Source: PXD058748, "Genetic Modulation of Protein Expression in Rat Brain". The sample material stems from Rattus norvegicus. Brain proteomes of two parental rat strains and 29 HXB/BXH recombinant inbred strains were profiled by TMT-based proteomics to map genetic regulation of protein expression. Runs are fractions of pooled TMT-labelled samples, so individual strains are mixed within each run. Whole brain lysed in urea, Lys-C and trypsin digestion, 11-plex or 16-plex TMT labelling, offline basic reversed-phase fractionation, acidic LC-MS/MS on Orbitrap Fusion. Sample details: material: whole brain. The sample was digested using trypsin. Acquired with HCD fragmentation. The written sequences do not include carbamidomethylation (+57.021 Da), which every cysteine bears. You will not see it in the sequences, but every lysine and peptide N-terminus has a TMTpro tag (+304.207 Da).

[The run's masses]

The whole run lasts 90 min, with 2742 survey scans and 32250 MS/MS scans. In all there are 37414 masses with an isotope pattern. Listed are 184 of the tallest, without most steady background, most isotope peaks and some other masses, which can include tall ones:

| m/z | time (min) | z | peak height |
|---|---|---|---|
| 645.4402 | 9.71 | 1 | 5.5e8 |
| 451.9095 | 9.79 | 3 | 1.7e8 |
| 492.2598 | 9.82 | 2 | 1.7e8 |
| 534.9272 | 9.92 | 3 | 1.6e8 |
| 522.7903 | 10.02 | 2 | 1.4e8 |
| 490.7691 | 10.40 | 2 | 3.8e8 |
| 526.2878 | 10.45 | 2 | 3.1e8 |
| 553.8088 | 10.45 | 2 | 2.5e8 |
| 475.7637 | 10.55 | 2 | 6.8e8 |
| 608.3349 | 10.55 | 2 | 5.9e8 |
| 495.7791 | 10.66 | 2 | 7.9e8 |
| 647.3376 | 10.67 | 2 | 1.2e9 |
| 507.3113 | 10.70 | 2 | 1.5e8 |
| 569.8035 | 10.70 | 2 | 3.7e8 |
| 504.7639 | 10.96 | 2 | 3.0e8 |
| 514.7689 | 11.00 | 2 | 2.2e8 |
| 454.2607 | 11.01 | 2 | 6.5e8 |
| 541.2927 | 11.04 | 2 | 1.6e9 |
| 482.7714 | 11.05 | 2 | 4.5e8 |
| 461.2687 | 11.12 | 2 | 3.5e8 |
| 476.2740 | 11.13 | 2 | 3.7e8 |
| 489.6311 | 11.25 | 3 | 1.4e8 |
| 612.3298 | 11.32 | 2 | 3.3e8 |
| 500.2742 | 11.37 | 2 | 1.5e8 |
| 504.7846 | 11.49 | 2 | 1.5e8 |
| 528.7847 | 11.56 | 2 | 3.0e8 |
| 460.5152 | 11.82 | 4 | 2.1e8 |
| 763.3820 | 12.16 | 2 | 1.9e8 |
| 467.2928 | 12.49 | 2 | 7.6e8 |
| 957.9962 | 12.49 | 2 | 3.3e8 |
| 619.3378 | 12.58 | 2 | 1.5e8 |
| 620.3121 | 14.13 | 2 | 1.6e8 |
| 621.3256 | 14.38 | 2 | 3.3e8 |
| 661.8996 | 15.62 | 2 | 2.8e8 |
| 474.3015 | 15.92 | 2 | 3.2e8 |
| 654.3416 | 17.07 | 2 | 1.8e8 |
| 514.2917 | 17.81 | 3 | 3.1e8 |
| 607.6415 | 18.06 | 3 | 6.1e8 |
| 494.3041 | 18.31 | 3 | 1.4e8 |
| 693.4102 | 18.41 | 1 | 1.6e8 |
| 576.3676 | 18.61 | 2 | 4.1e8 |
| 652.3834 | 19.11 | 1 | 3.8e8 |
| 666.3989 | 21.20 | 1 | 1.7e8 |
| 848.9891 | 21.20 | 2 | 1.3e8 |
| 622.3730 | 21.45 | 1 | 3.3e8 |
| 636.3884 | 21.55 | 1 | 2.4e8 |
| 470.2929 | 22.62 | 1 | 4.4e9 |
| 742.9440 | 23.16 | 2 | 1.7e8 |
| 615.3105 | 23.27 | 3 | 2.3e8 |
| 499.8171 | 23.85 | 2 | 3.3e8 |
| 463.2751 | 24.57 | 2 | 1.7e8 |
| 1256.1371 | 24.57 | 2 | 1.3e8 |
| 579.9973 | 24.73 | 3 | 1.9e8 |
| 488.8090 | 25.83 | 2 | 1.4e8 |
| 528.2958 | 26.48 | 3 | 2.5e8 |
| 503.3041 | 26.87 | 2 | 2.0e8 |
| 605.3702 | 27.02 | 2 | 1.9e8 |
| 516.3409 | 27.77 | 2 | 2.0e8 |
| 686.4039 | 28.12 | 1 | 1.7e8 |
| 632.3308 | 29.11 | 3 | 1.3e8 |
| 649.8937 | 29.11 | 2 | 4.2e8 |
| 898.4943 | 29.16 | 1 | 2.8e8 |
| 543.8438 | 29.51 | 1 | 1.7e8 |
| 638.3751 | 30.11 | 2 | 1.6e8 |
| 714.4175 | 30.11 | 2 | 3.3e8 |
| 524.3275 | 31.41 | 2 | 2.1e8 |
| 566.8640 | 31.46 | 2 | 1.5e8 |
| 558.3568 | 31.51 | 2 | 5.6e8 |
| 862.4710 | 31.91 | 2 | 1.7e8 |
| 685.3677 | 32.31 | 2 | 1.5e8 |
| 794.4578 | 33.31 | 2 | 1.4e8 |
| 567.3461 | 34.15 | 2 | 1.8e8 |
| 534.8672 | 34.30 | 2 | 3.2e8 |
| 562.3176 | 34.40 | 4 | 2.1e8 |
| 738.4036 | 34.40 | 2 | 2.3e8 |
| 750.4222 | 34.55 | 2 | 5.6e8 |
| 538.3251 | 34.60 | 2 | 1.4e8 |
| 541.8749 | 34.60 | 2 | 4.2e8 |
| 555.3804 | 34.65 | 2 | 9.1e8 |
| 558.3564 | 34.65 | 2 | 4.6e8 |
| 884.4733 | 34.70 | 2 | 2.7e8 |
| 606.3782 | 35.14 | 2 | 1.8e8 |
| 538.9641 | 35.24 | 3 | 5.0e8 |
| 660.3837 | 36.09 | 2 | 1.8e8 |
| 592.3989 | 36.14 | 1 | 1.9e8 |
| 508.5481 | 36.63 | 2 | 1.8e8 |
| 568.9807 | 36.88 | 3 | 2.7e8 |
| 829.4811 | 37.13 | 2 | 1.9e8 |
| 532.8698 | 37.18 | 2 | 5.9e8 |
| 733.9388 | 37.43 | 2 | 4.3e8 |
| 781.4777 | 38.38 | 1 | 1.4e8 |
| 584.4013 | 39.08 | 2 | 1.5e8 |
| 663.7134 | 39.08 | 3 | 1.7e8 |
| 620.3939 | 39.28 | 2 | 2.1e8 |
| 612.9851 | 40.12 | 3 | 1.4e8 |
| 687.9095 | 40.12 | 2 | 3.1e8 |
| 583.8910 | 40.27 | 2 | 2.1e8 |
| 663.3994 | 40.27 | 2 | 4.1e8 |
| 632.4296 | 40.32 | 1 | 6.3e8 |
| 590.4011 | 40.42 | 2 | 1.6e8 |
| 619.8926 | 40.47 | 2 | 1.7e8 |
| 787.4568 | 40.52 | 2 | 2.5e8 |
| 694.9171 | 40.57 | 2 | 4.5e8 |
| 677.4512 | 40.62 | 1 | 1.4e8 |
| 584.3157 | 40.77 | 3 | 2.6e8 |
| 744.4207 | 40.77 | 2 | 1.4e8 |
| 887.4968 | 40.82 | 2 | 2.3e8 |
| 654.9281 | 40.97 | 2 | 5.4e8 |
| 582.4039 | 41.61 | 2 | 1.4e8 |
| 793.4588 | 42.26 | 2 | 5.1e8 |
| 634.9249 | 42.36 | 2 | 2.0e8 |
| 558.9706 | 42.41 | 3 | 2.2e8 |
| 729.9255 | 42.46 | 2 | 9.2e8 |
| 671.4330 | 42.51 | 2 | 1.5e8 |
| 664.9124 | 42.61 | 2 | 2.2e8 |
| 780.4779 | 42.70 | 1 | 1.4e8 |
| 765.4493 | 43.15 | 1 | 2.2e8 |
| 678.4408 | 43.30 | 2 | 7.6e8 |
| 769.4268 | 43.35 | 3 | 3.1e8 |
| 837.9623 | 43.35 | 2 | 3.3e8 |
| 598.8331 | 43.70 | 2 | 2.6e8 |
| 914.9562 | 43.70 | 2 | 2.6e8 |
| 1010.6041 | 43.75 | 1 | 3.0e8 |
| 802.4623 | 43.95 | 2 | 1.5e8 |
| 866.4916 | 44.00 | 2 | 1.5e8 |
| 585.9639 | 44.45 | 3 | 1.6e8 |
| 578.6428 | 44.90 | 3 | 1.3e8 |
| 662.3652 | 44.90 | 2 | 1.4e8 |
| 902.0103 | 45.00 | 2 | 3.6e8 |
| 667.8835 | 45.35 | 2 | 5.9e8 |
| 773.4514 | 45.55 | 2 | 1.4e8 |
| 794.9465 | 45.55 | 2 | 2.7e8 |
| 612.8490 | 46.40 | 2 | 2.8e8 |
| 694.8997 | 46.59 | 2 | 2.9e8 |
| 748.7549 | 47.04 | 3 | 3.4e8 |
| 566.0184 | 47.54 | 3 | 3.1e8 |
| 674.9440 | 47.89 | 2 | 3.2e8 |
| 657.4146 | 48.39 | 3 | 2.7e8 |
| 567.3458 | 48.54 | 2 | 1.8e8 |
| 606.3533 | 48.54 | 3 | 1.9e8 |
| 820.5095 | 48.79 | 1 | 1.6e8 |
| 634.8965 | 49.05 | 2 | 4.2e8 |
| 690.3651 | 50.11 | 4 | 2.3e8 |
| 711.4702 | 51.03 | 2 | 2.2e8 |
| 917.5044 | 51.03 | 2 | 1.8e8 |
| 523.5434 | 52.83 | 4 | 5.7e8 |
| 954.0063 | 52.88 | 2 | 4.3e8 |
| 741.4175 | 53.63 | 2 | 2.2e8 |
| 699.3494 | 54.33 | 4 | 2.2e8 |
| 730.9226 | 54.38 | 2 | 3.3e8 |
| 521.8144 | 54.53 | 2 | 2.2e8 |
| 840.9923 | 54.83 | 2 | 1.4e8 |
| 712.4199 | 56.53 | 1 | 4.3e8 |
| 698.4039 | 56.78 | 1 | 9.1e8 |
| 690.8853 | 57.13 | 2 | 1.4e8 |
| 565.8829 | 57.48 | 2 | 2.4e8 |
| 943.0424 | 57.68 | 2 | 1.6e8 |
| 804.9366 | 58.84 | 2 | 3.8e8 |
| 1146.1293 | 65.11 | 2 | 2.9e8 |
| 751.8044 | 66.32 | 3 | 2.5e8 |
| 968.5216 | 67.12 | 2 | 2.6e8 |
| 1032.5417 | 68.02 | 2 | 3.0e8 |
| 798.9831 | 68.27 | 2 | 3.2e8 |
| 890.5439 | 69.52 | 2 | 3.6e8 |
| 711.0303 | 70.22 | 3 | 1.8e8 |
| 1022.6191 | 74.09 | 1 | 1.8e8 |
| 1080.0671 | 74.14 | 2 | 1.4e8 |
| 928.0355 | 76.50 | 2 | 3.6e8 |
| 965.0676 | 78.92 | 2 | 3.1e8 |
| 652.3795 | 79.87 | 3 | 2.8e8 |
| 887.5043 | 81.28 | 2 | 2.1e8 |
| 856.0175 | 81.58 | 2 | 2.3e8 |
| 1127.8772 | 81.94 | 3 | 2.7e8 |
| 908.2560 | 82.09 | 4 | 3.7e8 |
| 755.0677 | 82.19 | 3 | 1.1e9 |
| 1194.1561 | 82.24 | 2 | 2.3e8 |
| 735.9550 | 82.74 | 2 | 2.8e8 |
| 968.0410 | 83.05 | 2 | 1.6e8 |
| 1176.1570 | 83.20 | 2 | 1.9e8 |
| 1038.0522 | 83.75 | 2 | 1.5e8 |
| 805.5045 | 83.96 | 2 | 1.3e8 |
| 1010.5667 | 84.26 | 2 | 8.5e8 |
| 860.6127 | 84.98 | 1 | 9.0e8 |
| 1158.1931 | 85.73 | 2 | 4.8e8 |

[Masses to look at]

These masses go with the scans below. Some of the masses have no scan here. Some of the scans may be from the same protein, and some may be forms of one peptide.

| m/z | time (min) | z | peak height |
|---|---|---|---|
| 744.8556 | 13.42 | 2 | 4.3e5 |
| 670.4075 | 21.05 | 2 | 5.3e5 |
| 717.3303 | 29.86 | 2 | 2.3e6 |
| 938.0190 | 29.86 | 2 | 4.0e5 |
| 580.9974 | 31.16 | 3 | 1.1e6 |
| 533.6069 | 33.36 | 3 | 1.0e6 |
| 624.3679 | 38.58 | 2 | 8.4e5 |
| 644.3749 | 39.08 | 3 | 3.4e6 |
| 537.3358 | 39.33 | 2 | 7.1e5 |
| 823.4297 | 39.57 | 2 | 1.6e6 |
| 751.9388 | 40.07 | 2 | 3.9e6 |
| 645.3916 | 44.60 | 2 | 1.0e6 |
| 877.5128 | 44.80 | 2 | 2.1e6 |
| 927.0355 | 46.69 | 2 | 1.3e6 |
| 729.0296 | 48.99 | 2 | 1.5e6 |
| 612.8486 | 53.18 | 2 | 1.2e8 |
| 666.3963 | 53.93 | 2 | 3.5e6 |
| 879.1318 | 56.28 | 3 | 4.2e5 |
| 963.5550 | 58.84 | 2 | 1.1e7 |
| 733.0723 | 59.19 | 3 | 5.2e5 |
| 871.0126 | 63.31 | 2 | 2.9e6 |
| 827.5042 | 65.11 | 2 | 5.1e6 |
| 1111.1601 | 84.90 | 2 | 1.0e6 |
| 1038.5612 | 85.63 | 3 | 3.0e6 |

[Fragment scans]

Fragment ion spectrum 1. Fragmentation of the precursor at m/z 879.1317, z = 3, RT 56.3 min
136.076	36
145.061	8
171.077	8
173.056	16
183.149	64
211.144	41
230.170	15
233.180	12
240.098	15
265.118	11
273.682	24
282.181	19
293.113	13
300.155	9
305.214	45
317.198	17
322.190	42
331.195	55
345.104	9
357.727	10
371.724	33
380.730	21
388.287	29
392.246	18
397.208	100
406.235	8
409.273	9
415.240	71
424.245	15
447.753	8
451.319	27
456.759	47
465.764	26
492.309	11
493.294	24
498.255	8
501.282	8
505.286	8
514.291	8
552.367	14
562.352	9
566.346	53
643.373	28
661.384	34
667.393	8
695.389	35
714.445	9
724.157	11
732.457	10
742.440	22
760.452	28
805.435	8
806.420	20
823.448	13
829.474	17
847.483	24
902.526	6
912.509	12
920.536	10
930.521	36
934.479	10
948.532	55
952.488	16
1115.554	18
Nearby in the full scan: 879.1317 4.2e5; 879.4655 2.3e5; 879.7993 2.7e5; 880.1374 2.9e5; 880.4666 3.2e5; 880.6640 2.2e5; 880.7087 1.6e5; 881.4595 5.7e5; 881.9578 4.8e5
Interpretation: SGPPVSTLTYWYFFSM(+15.99)K
Estimated confidence: 0.80
Marked peaks: 451.319 y1; 392.246 b1; 643.373 b4; 742.440 b5; 829.474 b6; 930.521 b7; 912.509 b7-H2O; 714.445 a5; 902.526 a7; 136.076 immonium Y; 305.214 whole tag

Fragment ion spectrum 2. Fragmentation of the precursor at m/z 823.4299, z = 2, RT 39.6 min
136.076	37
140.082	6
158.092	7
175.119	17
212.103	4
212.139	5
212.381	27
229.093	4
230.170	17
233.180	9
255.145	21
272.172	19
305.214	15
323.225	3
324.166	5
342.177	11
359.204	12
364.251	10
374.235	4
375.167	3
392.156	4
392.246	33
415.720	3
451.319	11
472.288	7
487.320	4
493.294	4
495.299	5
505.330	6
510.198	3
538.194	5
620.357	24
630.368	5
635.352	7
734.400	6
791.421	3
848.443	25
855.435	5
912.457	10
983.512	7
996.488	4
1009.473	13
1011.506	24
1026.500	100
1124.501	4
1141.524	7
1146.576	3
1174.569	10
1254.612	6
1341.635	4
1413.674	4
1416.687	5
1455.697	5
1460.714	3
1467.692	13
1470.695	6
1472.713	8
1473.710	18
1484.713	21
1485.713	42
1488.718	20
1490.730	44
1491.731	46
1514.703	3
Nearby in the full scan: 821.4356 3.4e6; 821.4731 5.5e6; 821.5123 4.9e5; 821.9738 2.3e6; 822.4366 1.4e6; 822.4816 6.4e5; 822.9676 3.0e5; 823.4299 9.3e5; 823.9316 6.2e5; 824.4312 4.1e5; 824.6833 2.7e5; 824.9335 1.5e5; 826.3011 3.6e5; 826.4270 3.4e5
Interpretation: SLDNGGYYISPR
Estimated confidence: 0.99
Marked peaks: 175.119 y1; 272.172 y2; 359.204 y3; 472.288 y4; 635.352 y5; 855.435 y7; 912.457 y8; 1026.500 y9; 1141.524 y10; 1254.612 y11; 392.246 b1; 505.330 b2; 620.357 b3; 734.400 b4; 791.421 b5; 848.443 b6; 1011.506 b7; 1174.569 b8; 158.092 y1-NH3; 255.145 y2-NH3; 342.177 y3-NH3; 1009.473 y9-NH3; 1124.501 y10-NH3; 487.320 b2-H2O; 364.251 a1; 983.512 a7; 1146.576 a8; 229.093 int. NGG; 392.156 int. NGGY; 136.076 immonium Y; 305.214 whole tag

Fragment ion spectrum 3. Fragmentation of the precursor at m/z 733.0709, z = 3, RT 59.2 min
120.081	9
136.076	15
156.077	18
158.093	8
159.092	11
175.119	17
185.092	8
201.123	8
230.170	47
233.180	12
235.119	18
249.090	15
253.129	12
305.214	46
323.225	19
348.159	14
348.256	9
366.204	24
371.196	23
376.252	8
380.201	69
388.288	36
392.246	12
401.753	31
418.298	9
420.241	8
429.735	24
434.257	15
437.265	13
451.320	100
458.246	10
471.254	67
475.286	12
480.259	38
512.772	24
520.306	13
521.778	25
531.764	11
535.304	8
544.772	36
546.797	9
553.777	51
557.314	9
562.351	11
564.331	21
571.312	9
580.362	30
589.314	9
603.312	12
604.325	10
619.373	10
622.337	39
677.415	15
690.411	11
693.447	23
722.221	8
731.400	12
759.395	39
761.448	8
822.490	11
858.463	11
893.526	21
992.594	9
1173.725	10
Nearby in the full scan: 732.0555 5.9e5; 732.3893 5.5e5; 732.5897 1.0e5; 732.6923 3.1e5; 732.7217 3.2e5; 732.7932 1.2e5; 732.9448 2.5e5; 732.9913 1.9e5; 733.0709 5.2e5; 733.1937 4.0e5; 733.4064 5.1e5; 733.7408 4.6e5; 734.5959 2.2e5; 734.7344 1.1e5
Interpretation: ETSHVTM(+15.99)VVAELEK
Estimated confidence: 0.99
Marked peaks: 451.320 y1; 580.362 y2; 693.447 y3; 822.490 y4; 893.526 y5; 992.594 y6; 434.257 b1; 535.304 b2; 622.337 b3; 759.395 b4; 380.201 b4++; 858.463 b5; 429.735 b5++; 480.259 b6++; 553.777 b7++; 603.312 b8++; 562.351 y2-H2O; 604.325 b3-H2O; 371.196 b4-H2O++; 471.254 b6-H2O++; 544.772 b7-H2O++; 731.400 a4; 201.123 int. VT; 249.090 int. TM(+15.99); 348.159 int. VTM(+15.99); 305.214 whole tag

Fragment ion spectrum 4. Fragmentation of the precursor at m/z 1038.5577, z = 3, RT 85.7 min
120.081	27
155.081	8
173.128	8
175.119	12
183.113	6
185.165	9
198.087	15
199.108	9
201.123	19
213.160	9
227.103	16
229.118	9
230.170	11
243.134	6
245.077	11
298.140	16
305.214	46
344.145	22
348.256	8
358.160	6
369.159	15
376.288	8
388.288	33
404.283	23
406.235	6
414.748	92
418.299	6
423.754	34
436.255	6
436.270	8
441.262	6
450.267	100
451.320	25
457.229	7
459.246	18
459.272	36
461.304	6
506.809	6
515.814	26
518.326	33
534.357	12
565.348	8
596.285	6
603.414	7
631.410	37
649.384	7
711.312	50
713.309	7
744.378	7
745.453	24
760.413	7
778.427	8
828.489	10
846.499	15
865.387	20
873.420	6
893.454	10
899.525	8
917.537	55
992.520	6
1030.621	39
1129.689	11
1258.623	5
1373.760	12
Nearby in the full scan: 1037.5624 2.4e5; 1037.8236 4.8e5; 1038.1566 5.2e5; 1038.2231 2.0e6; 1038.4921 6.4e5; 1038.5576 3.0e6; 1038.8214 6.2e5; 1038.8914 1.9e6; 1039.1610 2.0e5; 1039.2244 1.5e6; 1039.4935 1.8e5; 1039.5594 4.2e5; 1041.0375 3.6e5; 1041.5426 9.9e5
Interpretation: VNINTALVEDIISLEEVDEDM(+15.99)K
Estimated confidence: 0.90
Marked peaks: 451.320 y1; 404.283 b1; 518.326 b2; 631.410 b3; 745.453 b4; 846.499 b5; 917.537 b6; 1030.621 b7; 1129.689 b8; 1373.760 b10; 534.357 y2-CH4SO; 649.384 y3-CH4SO; 778.427 y4-CH4SO; 893.454 y5-CH4SO; 992.520 y6-CH4SO; 828.489 b5-H2O; 899.525 b6-H2O; 376.288 a1; 603.414 a3; 344.145 int. VED; 358.160 int. EDI; 457.229 int. LVED; 305.214 whole tag

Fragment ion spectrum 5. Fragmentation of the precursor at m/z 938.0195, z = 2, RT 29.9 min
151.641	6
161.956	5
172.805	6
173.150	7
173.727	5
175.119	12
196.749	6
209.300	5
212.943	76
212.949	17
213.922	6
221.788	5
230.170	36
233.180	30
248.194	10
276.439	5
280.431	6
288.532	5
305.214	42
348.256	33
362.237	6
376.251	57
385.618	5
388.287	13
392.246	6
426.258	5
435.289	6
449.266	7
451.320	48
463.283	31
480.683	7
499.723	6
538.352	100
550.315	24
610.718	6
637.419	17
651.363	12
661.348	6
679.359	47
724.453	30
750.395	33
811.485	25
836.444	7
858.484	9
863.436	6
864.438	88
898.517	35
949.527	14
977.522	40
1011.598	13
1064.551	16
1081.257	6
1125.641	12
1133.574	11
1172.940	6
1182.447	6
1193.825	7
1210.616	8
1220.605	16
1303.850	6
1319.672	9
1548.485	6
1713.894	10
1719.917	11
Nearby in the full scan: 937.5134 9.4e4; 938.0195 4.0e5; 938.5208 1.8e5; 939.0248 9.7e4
Interpretation: ASSEANISSSVSK
Estimated confidence: 0.99
Marked peaks: 451.320 y1; 538.352 y2; 637.419 y3; 724.453 y4; 811.485 y5; 898.517 y6; 1011.598 y7; 1125.641 y8; 376.251 b1; 463.283 b2; 550.315 b3; 679.359 b4; 750.395 b5; 864.438 b6; 977.522 b7; 1064.551 b8; 661.348 b4-H2O; 1133.574 b9-H2O; 1220.605 b10-H2O; 1319.672 b11-H2O; 348.256 a1; 435.289 a2; 651.363 a4; 836.444 a6; 949.527 a7; 305.214 whole tag

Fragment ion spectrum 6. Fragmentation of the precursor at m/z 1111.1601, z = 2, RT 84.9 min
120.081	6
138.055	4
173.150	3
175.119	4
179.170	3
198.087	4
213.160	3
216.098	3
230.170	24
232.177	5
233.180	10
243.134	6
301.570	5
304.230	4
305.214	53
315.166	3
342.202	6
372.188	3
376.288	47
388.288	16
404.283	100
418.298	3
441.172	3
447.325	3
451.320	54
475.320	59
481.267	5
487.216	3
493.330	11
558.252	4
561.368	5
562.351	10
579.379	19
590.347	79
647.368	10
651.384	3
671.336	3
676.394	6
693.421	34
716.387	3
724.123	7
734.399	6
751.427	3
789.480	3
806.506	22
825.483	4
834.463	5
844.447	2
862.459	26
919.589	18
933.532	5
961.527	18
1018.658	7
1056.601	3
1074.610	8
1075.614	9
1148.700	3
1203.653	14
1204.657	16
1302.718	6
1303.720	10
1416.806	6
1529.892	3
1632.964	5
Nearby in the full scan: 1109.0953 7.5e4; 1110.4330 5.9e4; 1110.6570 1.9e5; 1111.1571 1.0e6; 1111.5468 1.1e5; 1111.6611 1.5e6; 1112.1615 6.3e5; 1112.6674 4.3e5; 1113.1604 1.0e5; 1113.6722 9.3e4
Interpretation: VADGSQVLEVLLNQK
Estimated confidence: 0.99
Marked peaks: 451.320 y1; 579.379 y2; 693.421 y3; 806.506 y4; 919.589 y5; 1018.658 y6; 404.283 b1; 475.320 b2; 590.347 b3; 647.368 b4; 734.399 b5; 862.459 b6; 961.527 b7; 1074.610 b8; 1203.653 b9; 1302.718 b10; 561.368 y2-H2O; 676.394 y3-NH3; 789.480 y4-NH3; 716.387 b5-H2O; 844.447 b6-H2O; 1056.601 b8-H2O; 376.288 a1; 447.325 a2; 562.351 a3; 834.463 a6; 933.532 a7; 198.087 int. SQ-H2O; 213.160 int. VL; 216.098 int. SQ; 243.134 int. LE; 315.166 int. SQV; 342.202 int. VLE; 372.188 int. GSQV; 305.214 whole tag; 1075.614 b8 isotope; 1204.657 b9 isotope

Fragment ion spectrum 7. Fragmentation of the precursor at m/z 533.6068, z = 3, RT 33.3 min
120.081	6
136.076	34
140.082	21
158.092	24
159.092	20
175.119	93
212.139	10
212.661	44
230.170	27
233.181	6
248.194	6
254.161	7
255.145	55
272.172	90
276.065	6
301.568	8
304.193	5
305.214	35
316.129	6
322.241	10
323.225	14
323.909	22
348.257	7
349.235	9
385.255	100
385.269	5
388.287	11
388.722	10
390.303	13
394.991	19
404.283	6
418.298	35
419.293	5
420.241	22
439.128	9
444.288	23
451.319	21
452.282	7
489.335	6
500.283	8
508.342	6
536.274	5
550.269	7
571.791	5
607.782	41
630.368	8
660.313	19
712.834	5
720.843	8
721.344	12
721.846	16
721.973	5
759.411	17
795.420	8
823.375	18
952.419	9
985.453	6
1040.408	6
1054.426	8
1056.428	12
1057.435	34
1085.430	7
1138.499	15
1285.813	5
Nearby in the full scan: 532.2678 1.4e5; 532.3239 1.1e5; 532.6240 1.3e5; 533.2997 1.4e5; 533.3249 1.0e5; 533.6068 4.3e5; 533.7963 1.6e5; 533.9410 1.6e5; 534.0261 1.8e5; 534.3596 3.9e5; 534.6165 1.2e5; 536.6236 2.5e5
Interpretation: RWEYCDIPR
Estimated confidence: 0.99
Marked peaks: 175.119 y1; 272.172 y2; 385.255 y3; 500.283 y4; 660.313 y5; 823.375 y6; 952.419 y7; 1138.499 y8; 388.722 b3++; 550.269 b5++; 607.782 b6++; 158.092 y1-NH3; 254.161 y2-H2O; 255.145 y2-NH3; 630.368 b2-NH3; 759.411 b3-NH3; 276.065 int. CD; 316.129 int. WE; 439.128 int. YCD; 136.076 immonium Y; 159.092 immonium W; 305.214 whole tag

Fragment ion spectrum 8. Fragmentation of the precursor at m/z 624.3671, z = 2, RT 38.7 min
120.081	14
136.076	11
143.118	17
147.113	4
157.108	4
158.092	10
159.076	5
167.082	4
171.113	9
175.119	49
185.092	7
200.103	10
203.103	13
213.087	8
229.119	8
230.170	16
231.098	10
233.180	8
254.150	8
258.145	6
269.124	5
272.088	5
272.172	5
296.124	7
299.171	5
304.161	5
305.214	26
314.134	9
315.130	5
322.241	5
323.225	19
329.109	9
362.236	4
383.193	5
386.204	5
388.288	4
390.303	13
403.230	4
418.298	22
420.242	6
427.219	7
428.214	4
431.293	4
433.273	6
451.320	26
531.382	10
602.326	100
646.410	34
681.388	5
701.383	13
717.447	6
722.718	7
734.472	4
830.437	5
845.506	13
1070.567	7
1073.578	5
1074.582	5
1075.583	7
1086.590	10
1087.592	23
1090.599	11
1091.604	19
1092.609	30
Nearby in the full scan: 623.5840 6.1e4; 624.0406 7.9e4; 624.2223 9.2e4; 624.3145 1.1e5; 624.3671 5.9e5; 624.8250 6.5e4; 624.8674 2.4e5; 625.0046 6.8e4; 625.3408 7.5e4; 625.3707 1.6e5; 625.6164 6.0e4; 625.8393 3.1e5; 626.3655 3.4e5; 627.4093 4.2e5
Interpretation: LLDAQVER
Estimated confidence: 0.99
Marked peaks: 175.119 y1; 304.161 y2; 403.230 y3; 602.326 y5; 830.437 y7; 418.298 b1; 531.382 b2; 646.410 b3; 717.447 b4; 845.506 b5; 157.108 y1-H2O; 158.092 y1-NH3; 386.204 y3-NH3; 390.303 a1; 299.171 int. AQV; 315.130 int. DAQ; 428.214 int. LDAQ; 305.214 whole tag

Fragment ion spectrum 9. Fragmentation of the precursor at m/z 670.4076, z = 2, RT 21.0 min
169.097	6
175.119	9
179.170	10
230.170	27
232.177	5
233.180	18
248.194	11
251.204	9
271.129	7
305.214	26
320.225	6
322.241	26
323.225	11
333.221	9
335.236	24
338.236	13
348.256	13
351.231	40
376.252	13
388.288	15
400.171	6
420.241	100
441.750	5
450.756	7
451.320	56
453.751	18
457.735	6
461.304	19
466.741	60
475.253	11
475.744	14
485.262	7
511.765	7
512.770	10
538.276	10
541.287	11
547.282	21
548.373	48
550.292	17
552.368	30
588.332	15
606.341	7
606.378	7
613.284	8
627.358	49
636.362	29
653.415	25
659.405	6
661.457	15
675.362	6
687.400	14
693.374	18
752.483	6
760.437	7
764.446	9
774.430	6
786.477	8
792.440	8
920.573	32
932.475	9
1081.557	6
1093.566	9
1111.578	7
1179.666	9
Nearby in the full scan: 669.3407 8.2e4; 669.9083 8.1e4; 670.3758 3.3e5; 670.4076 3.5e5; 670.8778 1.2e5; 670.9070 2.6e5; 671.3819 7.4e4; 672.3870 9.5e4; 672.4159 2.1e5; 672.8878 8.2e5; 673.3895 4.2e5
Interpretation: DPAVTTK
Estimated confidence: 0.90
Marked peaks: 451.320 y1; 552.368 y2; 653.415 y3; 752.483 y4; 920.573 y6; 420.241 b1; 588.332 b3; 687.400 b4; 659.405 a4; 305.214 whole tag

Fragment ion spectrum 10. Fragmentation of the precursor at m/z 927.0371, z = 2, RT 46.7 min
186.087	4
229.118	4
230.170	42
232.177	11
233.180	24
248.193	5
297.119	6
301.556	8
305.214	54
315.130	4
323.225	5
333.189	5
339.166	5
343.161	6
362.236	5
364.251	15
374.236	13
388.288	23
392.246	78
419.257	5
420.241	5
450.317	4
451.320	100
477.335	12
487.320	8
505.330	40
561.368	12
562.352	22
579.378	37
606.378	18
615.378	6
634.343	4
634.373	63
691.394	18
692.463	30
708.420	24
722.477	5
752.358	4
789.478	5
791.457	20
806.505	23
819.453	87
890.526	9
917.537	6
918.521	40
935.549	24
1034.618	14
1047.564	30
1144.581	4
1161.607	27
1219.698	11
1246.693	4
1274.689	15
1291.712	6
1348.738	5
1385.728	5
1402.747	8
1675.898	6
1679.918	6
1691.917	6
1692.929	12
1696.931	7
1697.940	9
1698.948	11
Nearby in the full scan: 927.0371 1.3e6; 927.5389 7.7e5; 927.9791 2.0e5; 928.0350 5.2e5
Interpretation: SLEGQVENLQK
Estimated confidence: 0.99
Marked peaks: 451.320 y1; 579.378 y2; 692.463 y3; 806.505 y4; 935.549 y5; 1034.618 y6; 1219.698 y8; 1348.738 y9; 392.246 b1; 505.330 b2; 634.373 b3; 691.394 b4; 819.453 b5; 918.521 b6; 1047.564 b7; 1161.607 b8; 1274.689 b9; 1402.747 b10; 561.368 y2-H2O; 562.352 y2-NH3; 789.478 y4-NH3; 917.537 y5-H2O; 487.320 b2-H2O; 1144.581 b8-NH3; 1385.728 b10-NH3; 364.251 a1; 477.335 a2; 606.378 a3; 791.457 a5; 890.526 a6; 1246.693 a9; 186.087 int. GQ; 229.118 int. VE; 297.119 int. EGQ-H2O; 315.130 int. EGQ; 343.161 int. VEN; 305.214 whole tag

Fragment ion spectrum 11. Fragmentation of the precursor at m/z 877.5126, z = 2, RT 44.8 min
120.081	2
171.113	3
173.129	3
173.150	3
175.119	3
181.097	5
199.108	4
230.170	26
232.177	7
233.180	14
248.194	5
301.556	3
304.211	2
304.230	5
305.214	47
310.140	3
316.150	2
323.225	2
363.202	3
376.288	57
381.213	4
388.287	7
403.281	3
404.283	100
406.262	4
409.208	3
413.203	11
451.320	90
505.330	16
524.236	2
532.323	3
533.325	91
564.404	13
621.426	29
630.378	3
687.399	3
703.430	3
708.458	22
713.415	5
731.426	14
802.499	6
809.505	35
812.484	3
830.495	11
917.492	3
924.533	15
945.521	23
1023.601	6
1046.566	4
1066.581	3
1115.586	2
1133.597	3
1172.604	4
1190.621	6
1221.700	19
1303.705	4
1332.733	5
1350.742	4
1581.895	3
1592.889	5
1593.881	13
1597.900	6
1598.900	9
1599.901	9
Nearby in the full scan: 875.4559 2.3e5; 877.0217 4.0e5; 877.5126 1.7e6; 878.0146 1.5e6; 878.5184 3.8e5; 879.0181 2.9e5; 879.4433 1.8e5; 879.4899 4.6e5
Interpretation: VEPTVDTSGIK
Estimated confidence: 0.99
Marked peaks: 451.320 y1; 564.404 y2; 621.426 y3; 708.458 y4; 809.505 y5; 924.533 y6; 1023.601 y7; 1221.700 y9; 1350.742 y10; 404.283 b1; 533.325 b2; 630.378 b3; 731.426 b4; 830.495 b5; 945.521 b6; 1046.566 b7; 1133.597 b8; 1190.621 b9; 1303.705 b10; 1332.733 y10-H2O; 713.415 b4-H2O; 812.484 b5-H2O; 1115.586 b8-H2O; 1172.604 b9-H2O; 376.288 a1; 505.330 a2; 703.430 a4; 802.499 a5; 171.113 int. GI; 181.097 int. PT-H2O; 199.108 int. PT; 316.150 int. TVD; 413.203 int. PTVD; 305.214 whole tag

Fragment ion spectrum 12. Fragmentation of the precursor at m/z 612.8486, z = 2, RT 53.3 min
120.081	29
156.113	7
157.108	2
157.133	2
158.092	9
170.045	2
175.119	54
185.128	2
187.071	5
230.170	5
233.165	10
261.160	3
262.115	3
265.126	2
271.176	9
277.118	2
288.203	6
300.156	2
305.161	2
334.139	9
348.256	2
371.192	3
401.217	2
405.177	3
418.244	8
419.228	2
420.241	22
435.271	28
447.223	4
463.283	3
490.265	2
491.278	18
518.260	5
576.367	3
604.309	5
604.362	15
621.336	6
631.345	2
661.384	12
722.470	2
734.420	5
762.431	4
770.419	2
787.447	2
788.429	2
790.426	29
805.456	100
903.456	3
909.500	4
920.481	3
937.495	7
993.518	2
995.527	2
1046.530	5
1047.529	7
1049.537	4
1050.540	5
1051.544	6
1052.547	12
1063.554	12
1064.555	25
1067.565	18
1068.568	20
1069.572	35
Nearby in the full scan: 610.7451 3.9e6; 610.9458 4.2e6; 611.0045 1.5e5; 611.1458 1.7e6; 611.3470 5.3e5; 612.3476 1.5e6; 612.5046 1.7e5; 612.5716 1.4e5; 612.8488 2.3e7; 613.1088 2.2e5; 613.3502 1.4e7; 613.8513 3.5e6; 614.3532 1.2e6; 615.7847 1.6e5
Interpretation: DAIGEFIR
Estimated confidence: 0.99
Marked peaks: 175.119 y1; 288.203 y2; 435.271 y3; 621.336 y5; 734.420 y6; 805.456 y7; 420.241 b1; 491.278 b2; 604.362 b3; 661.384 b4; 790.426 b5; 937.495 b6; 157.108 y1-H2O; 158.092 y1-NH3; 271.176 y2-NH3; 418.244 y3-NH3; 604.309 y5-NH3; 787.447 y7-H2O; 788.429 y7-NH3; 463.283 a2; 576.367 a3; 762.431 a5; 909.500 a6; 157.133 int. AI-CO; 185.128 int. AI; 187.071 int. GE; 233.165 int. FI-CO; 261.160 int. FI; 277.118 int. EF; 300.156 int. IGE; 334.139 int. GEF; 371.192 int. AIGE; 447.223 int. IGEF; 120.081 immonium F

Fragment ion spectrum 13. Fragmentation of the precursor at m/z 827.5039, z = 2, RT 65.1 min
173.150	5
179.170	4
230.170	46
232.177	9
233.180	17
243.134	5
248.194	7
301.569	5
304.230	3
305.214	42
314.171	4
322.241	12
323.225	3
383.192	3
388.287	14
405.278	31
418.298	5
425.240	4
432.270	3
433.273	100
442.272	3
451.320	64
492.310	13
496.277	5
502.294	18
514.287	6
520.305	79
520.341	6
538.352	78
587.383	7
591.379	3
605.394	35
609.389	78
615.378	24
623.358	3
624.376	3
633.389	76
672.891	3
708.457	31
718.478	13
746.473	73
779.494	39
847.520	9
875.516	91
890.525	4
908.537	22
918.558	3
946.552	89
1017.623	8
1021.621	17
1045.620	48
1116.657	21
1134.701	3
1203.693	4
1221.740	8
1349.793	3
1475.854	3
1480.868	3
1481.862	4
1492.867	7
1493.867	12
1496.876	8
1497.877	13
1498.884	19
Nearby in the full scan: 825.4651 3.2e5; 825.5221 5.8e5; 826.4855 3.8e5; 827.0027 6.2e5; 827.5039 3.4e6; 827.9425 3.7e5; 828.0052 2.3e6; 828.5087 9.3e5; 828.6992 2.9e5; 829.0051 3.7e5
Interpretation: QSLLEAVASK
Estimated confidence: 0.99
Marked peaks: 451.320 y1; 538.352 y2; 609.389 y3; 708.457 y4; 779.494 y5; 908.537 y6; 1021.621 y7; 1134.701 y8; 1221.740 y9; 433.273 b1; 520.305 b2; 633.389 b3; 746.473 b4; 875.516 b5; 946.552 b6; 1045.620 b7; 1116.657 b8; 1203.693 b9; 520.341 y2-H2O; 591.379 y3-H2O; 890.525 y6-H2O; 502.294 b2-H2O; 615.378 b3-H2O; 405.278 a1; 492.310 a2; 605.394 a3; 718.478 a4; 847.520 a5; 918.558 a6; 1017.623 a7; 243.134 int. LE; 314.171 int. LEA; 305.214 whole tag

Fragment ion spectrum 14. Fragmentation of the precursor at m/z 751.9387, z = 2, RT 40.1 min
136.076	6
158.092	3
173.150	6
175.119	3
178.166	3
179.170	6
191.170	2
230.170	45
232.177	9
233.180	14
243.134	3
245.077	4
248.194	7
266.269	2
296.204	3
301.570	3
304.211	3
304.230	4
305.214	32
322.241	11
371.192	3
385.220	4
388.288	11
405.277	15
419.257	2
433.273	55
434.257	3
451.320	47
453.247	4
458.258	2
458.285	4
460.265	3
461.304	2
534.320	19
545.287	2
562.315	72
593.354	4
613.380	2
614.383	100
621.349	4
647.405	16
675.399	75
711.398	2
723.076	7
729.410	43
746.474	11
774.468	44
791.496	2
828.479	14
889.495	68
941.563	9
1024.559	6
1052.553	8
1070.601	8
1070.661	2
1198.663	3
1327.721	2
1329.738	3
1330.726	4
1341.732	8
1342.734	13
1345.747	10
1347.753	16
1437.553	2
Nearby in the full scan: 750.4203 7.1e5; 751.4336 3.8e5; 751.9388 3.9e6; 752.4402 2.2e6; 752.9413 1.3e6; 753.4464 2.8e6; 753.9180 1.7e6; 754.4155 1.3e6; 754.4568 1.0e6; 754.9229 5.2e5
Interpretation: QELVDYK
Estimated confidence: 0.99
Marked peaks: 451.320 y1; 614.383 y2; 729.410 y3; 828.479 y4; 941.563 y5; 1070.601 y6; 433.273 b1; 562.315 b2; 675.399 b3; 774.468 b4; 889.495 b5; 1052.553 b6; 711.398 y3-H2O; 545.287 b2-NH3; 405.277 a1; 534.320 a2; 647.405 a3; 746.474 a4; 1024.559 a6; 243.134 int. EL; 136.076 immonium Y; 305.214 whole tag

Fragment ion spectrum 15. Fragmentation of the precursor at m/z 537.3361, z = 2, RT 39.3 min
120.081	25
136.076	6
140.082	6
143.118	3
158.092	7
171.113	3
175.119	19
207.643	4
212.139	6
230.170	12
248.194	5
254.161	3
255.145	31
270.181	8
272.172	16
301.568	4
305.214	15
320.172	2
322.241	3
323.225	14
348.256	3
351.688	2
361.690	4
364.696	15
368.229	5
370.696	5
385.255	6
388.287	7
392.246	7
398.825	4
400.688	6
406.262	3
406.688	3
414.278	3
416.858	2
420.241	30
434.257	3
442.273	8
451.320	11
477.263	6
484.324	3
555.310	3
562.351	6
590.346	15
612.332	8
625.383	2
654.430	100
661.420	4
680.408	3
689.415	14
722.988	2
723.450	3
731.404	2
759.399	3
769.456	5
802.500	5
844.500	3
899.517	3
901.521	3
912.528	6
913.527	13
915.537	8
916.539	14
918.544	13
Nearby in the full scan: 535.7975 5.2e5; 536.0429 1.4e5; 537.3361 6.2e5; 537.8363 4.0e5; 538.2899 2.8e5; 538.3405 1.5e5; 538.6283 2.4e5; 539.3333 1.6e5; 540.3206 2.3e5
Interpretation: DGIVPLR
Estimated confidence: 0.60
Not ruled out: DGLVLPR, probability 0.15; DGLVPLR, probability 0.10
Marked peaks (best match): 175.119 y1; 385.255 y3; 484.324 y4; 654.430 y6; 420.241 b1; 477.263 b2; 590.346 b3; 689.415 b4; 158.092 y1-NH3; 368.229 y3-NH3; 392.246 a1; 562.351 a3; 661.420 a4; 270.181 int. GIV; 305.214 whole tag

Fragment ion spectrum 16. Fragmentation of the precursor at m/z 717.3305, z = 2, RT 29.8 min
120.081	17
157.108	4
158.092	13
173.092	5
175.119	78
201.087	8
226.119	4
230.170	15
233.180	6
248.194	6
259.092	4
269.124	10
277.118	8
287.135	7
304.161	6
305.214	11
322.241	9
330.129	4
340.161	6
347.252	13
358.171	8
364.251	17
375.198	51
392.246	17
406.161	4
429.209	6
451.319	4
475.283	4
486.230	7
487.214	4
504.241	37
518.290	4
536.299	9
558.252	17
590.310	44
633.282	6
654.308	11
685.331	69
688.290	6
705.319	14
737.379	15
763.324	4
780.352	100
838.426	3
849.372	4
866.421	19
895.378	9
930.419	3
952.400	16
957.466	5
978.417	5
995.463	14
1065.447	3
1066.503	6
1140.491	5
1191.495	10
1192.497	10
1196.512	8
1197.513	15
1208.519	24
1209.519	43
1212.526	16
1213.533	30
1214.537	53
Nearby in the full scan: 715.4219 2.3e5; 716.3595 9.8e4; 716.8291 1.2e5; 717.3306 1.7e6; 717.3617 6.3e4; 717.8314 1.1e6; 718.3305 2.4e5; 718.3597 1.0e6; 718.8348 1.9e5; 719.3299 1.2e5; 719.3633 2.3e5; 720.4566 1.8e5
Interpretation: SM(+15.99)DFEEAER
Estimated confidence: 0.99
Marked peaks: 175.119 y1; 304.161 y2; 375.198 y3; 504.241 y4; 633.282 y5; 780.352 y6; 895.378 y7; 392.246 b1; 654.308 b3; 930.419 b5; 157.108 y1-H2O; 158.092 y1-NH3; 287.135 y2-NH3; 358.171 y3-NH3; 486.230 y4-H2O; 487.214 y4-NH3; 763.324 y6-NH3; 978.417 y8-CH4SO; 475.283 b2-CH4SO; 590.310 b3-CH4SO; 737.379 b4-CH4SO; 866.421 b5-CH4SO; 995.463 b6-CH4SO; 1066.503 b7-CH4SO; 364.251 a1; 685.331 prec-CH4SO++; 330.129 int. EEA; 406.161 int. FEE; 120.081 immonium F; 305.214 whole tag

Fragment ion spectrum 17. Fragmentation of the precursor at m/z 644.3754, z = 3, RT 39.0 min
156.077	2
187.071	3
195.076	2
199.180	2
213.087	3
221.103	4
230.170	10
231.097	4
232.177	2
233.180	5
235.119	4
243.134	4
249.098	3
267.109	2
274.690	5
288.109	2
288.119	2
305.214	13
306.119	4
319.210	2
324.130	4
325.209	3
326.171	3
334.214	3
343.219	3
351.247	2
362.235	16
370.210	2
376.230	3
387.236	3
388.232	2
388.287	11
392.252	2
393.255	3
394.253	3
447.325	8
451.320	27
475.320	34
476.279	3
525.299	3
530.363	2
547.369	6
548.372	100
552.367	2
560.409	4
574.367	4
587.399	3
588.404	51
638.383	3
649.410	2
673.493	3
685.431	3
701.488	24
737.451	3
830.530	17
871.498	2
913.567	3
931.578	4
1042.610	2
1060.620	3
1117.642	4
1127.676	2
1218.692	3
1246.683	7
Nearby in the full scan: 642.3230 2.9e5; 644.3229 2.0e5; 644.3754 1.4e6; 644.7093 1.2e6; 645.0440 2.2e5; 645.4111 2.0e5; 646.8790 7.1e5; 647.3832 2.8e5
Interpretation: GIIIETEGEHPK
Estimated confidence: 0.99
Marked peaks: 451.320 y1; 548.372 y2; 274.690 y2++; 685.431 y3; 343.219 y3++; 871.498 y5; 362.235 b1; 475.320 b2; 588.404 b3; 701.488 b4; 830.530 b5; 931.578 b6; 1060.620 b7; 1117.642 b8; 1246.683 b9; 530.363 y2-H2O; 913.567 b6-H2O; 1042.610 b7-H2O; 447.325 a2; 560.409 a3; 673.493 a4; 1218.692 a9; 187.071 int. EG; 213.087 int. ET-H2O; 231.097 int. ET; 235.119 int. HP; 243.134 int. IE; 249.098 int. EH-H2O; 267.109 int. EH; 288.119 int. TEG; 306.119 int. GEH-H2O; 324.130 int. GEH; 305.214 whole tag

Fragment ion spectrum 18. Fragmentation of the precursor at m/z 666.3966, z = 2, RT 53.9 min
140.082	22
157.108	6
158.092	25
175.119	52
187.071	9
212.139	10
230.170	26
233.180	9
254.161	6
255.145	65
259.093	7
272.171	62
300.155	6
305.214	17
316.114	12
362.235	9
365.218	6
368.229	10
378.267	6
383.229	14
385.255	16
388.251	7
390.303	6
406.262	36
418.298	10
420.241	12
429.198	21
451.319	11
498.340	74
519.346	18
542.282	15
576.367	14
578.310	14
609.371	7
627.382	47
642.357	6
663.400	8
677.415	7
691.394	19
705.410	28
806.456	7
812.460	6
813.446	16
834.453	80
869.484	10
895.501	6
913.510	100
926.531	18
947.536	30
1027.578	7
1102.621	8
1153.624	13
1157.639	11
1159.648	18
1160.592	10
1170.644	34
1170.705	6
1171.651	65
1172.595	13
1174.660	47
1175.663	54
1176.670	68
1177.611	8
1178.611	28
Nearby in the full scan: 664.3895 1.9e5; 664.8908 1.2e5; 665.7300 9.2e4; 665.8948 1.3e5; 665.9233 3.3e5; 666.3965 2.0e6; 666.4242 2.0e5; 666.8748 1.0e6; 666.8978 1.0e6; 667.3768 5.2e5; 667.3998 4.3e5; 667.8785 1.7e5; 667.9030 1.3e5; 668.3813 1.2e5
Interpretation: TIGEELLPR
Estimated confidence: 0.99
Marked peaks: 175.119 y1; 272.171 y2; 385.255 y3; 498.340 y4; 627.382 y5; 813.446 y7; 926.531 y8; 406.262 b1; 519.346 b2; 576.367 b3; 705.410 b4; 834.453 b5; 947.536 b6; 157.108 y1-H2O; 158.092 y1-NH3; 254.161 y2-H2O; 255.145 y2-NH3; 368.229 y3-NH3; 609.371 y5-H2O; 378.267 a1; 677.415 a4; 806.456 a5; 187.071 int. GE; 259.093 int. EE; 300.155 int. IGE; 316.114 int. GEE; 429.198 int. IGEE; 305.214 whole tag

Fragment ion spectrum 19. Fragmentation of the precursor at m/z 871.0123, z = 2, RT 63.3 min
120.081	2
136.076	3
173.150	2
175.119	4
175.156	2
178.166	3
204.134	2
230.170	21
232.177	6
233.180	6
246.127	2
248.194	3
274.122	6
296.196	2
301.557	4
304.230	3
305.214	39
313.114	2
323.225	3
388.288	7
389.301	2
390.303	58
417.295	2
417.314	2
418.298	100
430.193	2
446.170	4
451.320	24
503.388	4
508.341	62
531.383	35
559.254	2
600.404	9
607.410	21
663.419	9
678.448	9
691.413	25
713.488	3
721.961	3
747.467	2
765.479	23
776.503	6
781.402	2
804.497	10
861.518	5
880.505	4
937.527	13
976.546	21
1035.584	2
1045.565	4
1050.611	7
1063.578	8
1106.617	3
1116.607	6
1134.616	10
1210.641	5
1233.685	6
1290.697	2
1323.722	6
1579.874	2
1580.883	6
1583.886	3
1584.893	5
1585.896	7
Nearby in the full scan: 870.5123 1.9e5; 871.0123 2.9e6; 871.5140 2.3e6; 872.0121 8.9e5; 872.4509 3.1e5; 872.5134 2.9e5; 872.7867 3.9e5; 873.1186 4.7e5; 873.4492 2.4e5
Interpretation: IICLGDSAVGK
Estimated confidence: 0.99
Marked peaks: 451.320 y1; 508.341 y2; 607.410 y3; 678.448 y4; 765.479 y5; 880.505 y6; 937.527 y7; 1050.611 y8; 1210.641 y9; 1323.722 y10; 418.298 b1; 531.383 b2; 691.413 b3; 804.497 b4; 861.518 b5; 976.546 b6; 1063.578 b7; 1134.616 b8; 1233.685 b9; 1290.697 b10; 747.467 y5-H2O; 1045.565 b7-H2O; 1116.607 b8-H2O; 390.303 a1; 503.388 a2; 663.419 a3; 776.503 a4; 1035.584 a7; 1106.617 a8; 246.127 int. IC-CO; 274.122 int. IC; 446.170 int. CLGD; 305.214 whole tag

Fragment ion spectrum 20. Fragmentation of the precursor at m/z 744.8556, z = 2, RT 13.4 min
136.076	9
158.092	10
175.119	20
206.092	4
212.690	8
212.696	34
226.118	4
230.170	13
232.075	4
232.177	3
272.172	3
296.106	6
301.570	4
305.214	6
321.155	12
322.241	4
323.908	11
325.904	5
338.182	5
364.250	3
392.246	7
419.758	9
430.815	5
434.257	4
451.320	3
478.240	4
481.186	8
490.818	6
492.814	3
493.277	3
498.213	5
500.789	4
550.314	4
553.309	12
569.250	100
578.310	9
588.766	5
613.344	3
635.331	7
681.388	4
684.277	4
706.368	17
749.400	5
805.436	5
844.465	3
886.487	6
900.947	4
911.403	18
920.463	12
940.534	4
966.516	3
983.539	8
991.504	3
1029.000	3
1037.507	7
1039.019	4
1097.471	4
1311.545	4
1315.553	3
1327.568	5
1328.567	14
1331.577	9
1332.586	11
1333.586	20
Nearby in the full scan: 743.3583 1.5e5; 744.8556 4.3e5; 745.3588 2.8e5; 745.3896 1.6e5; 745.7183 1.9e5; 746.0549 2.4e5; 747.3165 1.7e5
Interpretation: SGEGAVDACYR
Estimated confidence: 0.99
Marked peaks: 175.119 y1; 338.182 y2; 498.213 y3; 569.250 y4; 684.277 y5; 911.403 y8; 1097.471 y10; 392.246 b1; 578.310 b3; 635.331 b4; 706.368 b5; 805.436 b6; 920.463 b7; 991.504 b8; 158.092 y1-NH3; 321.155 y2-NH3; 481.186 y3-NH3; 364.250 a1; 550.314 a3; 232.075 int. AC; 136.076 immonium Y; 305.214 whole tag

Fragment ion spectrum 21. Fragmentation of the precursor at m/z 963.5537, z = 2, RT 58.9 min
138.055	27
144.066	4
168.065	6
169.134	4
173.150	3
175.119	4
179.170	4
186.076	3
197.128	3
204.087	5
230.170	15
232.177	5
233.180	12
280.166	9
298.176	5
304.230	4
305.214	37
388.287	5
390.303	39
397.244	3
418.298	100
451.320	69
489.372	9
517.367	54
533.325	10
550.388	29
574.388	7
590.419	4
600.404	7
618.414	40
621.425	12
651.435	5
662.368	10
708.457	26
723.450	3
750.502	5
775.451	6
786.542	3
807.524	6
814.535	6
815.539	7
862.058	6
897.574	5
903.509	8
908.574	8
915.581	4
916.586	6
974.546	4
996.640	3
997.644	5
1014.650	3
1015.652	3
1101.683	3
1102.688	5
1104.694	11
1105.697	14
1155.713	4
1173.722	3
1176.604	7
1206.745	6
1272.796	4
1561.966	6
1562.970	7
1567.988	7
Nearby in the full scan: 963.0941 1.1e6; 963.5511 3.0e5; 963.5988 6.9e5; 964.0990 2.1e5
Interpretation: LDELQASDVTVK
Estimated confidence: 0.99
Marked peaks: 451.320 y1; 550.388 y2; 651.435 y3; 750.502 y4; 418.298 b1; 533.325 b2; 662.368 b3; 775.451 b4; 903.509 b5; 974.546 b6; 1176.604 b8; 390.303 a1; 305.214 whole tag

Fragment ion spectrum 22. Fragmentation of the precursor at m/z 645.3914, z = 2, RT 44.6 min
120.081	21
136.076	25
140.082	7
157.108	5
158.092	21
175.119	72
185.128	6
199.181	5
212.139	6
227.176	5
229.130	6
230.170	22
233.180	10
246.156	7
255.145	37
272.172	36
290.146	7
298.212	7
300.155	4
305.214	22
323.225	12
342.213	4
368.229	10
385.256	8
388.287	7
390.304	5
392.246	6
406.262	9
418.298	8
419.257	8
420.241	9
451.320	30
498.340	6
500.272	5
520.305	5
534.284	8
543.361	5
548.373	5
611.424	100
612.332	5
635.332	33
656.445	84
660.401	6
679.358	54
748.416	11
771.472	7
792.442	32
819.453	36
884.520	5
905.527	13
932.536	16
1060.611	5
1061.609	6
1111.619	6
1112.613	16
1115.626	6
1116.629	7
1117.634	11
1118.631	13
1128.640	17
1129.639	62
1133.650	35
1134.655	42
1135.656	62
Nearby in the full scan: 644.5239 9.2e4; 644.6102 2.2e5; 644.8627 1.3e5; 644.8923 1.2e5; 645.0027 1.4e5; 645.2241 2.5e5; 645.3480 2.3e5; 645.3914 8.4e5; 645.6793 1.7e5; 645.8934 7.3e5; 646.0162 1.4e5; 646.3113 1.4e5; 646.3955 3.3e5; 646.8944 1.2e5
Interpretation: TTGDIILPR
Estimated confidence: 0.99
Marked peaks: 175.119 y1; 272.172 y2; 385.256 y3; 498.340 y4; 611.424 y5; 884.520 y8; 406.262 b1; 679.358 b4; 792.442 b5; 905.527 b6; 157.108 y1-H2O; 158.092 y1-NH3; 255.145 y2-NH3; 368.229 y3-NH3; 305.214 whole tag

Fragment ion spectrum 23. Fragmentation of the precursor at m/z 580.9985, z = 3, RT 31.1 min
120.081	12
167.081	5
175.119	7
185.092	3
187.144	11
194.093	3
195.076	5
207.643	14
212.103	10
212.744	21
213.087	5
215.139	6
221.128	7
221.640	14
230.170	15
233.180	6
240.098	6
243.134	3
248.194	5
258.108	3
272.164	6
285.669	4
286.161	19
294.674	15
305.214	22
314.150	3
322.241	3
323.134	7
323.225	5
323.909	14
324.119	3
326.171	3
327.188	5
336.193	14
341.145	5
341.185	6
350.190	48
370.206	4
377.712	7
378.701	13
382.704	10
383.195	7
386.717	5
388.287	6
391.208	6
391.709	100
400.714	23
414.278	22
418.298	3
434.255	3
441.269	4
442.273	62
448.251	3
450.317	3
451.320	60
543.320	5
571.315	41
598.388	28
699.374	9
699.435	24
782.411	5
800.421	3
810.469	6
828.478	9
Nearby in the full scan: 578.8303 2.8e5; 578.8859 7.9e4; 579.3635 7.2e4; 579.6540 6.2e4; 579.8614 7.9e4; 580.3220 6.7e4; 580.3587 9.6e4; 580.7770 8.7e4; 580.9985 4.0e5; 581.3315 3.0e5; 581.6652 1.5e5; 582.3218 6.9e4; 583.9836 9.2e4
Interpretation: HEQTLETFK
Estimated confidence: 0.99
Marked peaks: 451.320 y1; 598.388 y2; 699.435 y3; 828.478 y4; 442.273 b1; 221.640 b1++; 571.315 b2; 286.161 b2++; 699.374 b3; 350.190 b3++; 800.421 b4; 400.714 b4++; 810.469 y4-H2O; 341.185 b3-H2O++; 782.411 b4-H2O; 391.709 b4-H2O++; 448.251 b5-H2O++; 414.278 a1; 543.320 a2; 187.144 int. TL-CO; 215.139 int. TL; 240.098 int. EQ-H2O; 243.134 int. LE; 258.108 int. EQ; 120.081 immonium F; 305.214 whole tag

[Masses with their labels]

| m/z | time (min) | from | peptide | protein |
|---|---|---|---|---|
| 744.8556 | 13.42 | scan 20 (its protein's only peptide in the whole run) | SGEGAVDACYR | Klhl26 (rests on one peptide) |
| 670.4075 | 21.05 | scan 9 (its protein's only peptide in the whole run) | DPAVTTK | Dnmt3a (rests on one peptide) |
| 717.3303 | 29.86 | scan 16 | SM(+15.99)DFEEAER | Txnl1 |
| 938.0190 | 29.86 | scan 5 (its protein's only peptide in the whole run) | ASSEANISSSVSK | Cdkn2aip (rests on one peptide) |
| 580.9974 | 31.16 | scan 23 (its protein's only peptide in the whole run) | HEQTLETFK | Fgd1 (rests on one peptide) |
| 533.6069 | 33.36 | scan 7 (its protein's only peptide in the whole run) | RWEYCDIPR | Plg (rests on one peptide) |
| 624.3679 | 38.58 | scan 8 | LLDAQVER | a variant or close relative of Syngap1 |
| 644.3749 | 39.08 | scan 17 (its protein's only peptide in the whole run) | GIIIETEGEHPK | Slc8a3 (rests on one peptide) |
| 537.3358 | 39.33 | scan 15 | DGIVPLR (uncertain) | Txnl1, if the peptide is right |
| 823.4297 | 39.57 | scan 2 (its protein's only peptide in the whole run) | SLDNGGYYISPR | Lyn (rests on one peptide) |
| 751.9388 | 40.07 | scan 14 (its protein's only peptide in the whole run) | QELVDYK | Golga5 (rests on one peptide) |
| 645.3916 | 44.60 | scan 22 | TTGDIILPR | Vcan |
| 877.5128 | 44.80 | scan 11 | VEPTVDTSGIK | Flnb |
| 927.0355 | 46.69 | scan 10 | SLEGQVENLQK | Tpr |
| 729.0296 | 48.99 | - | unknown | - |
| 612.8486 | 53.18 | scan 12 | DAIGEFIR | Syngap1 |
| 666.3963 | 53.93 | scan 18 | TIGEELLPR | Hip1 |
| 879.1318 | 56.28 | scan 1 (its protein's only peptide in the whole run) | SGPPVSTLTYWYFFSM(+15.99)K (uncertain) | RCG26845 (A6HNL3), if the peptide is right (rests on one peptide) |
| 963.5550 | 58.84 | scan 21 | LDELQASDVTVK | Tpr |
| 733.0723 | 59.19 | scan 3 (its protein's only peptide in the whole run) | ETSHVTM(+15.99)VVAELEK | Maea (rests on one peptide) |
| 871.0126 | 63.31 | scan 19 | IICLGDSAVGK | Rabl2 |
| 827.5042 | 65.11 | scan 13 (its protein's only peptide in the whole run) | QSLLEAVASK | Trappc12 (rests on one peptide) |
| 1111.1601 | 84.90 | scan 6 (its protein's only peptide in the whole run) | VADGSQVLEVLLNQK | Susd2 (rests on one peptide) |
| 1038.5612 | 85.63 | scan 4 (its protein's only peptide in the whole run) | VNINTALVEDIISLEEVDEDM(+15.99)K | Mrrf (rests on one peptide) |

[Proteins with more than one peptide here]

- Scans 8 and 12: 2 peptides of Ras/Rap GTPase-activating protein SynGAP (Syngap1, Q9QUH6) or of its close relatives.
- Scans 10 and 21: 2 peptides of Nucleoprotein TPR (Tpr, F1MA98). These scans cover residues 166-177 and 1491-1501 of its 2360 residues.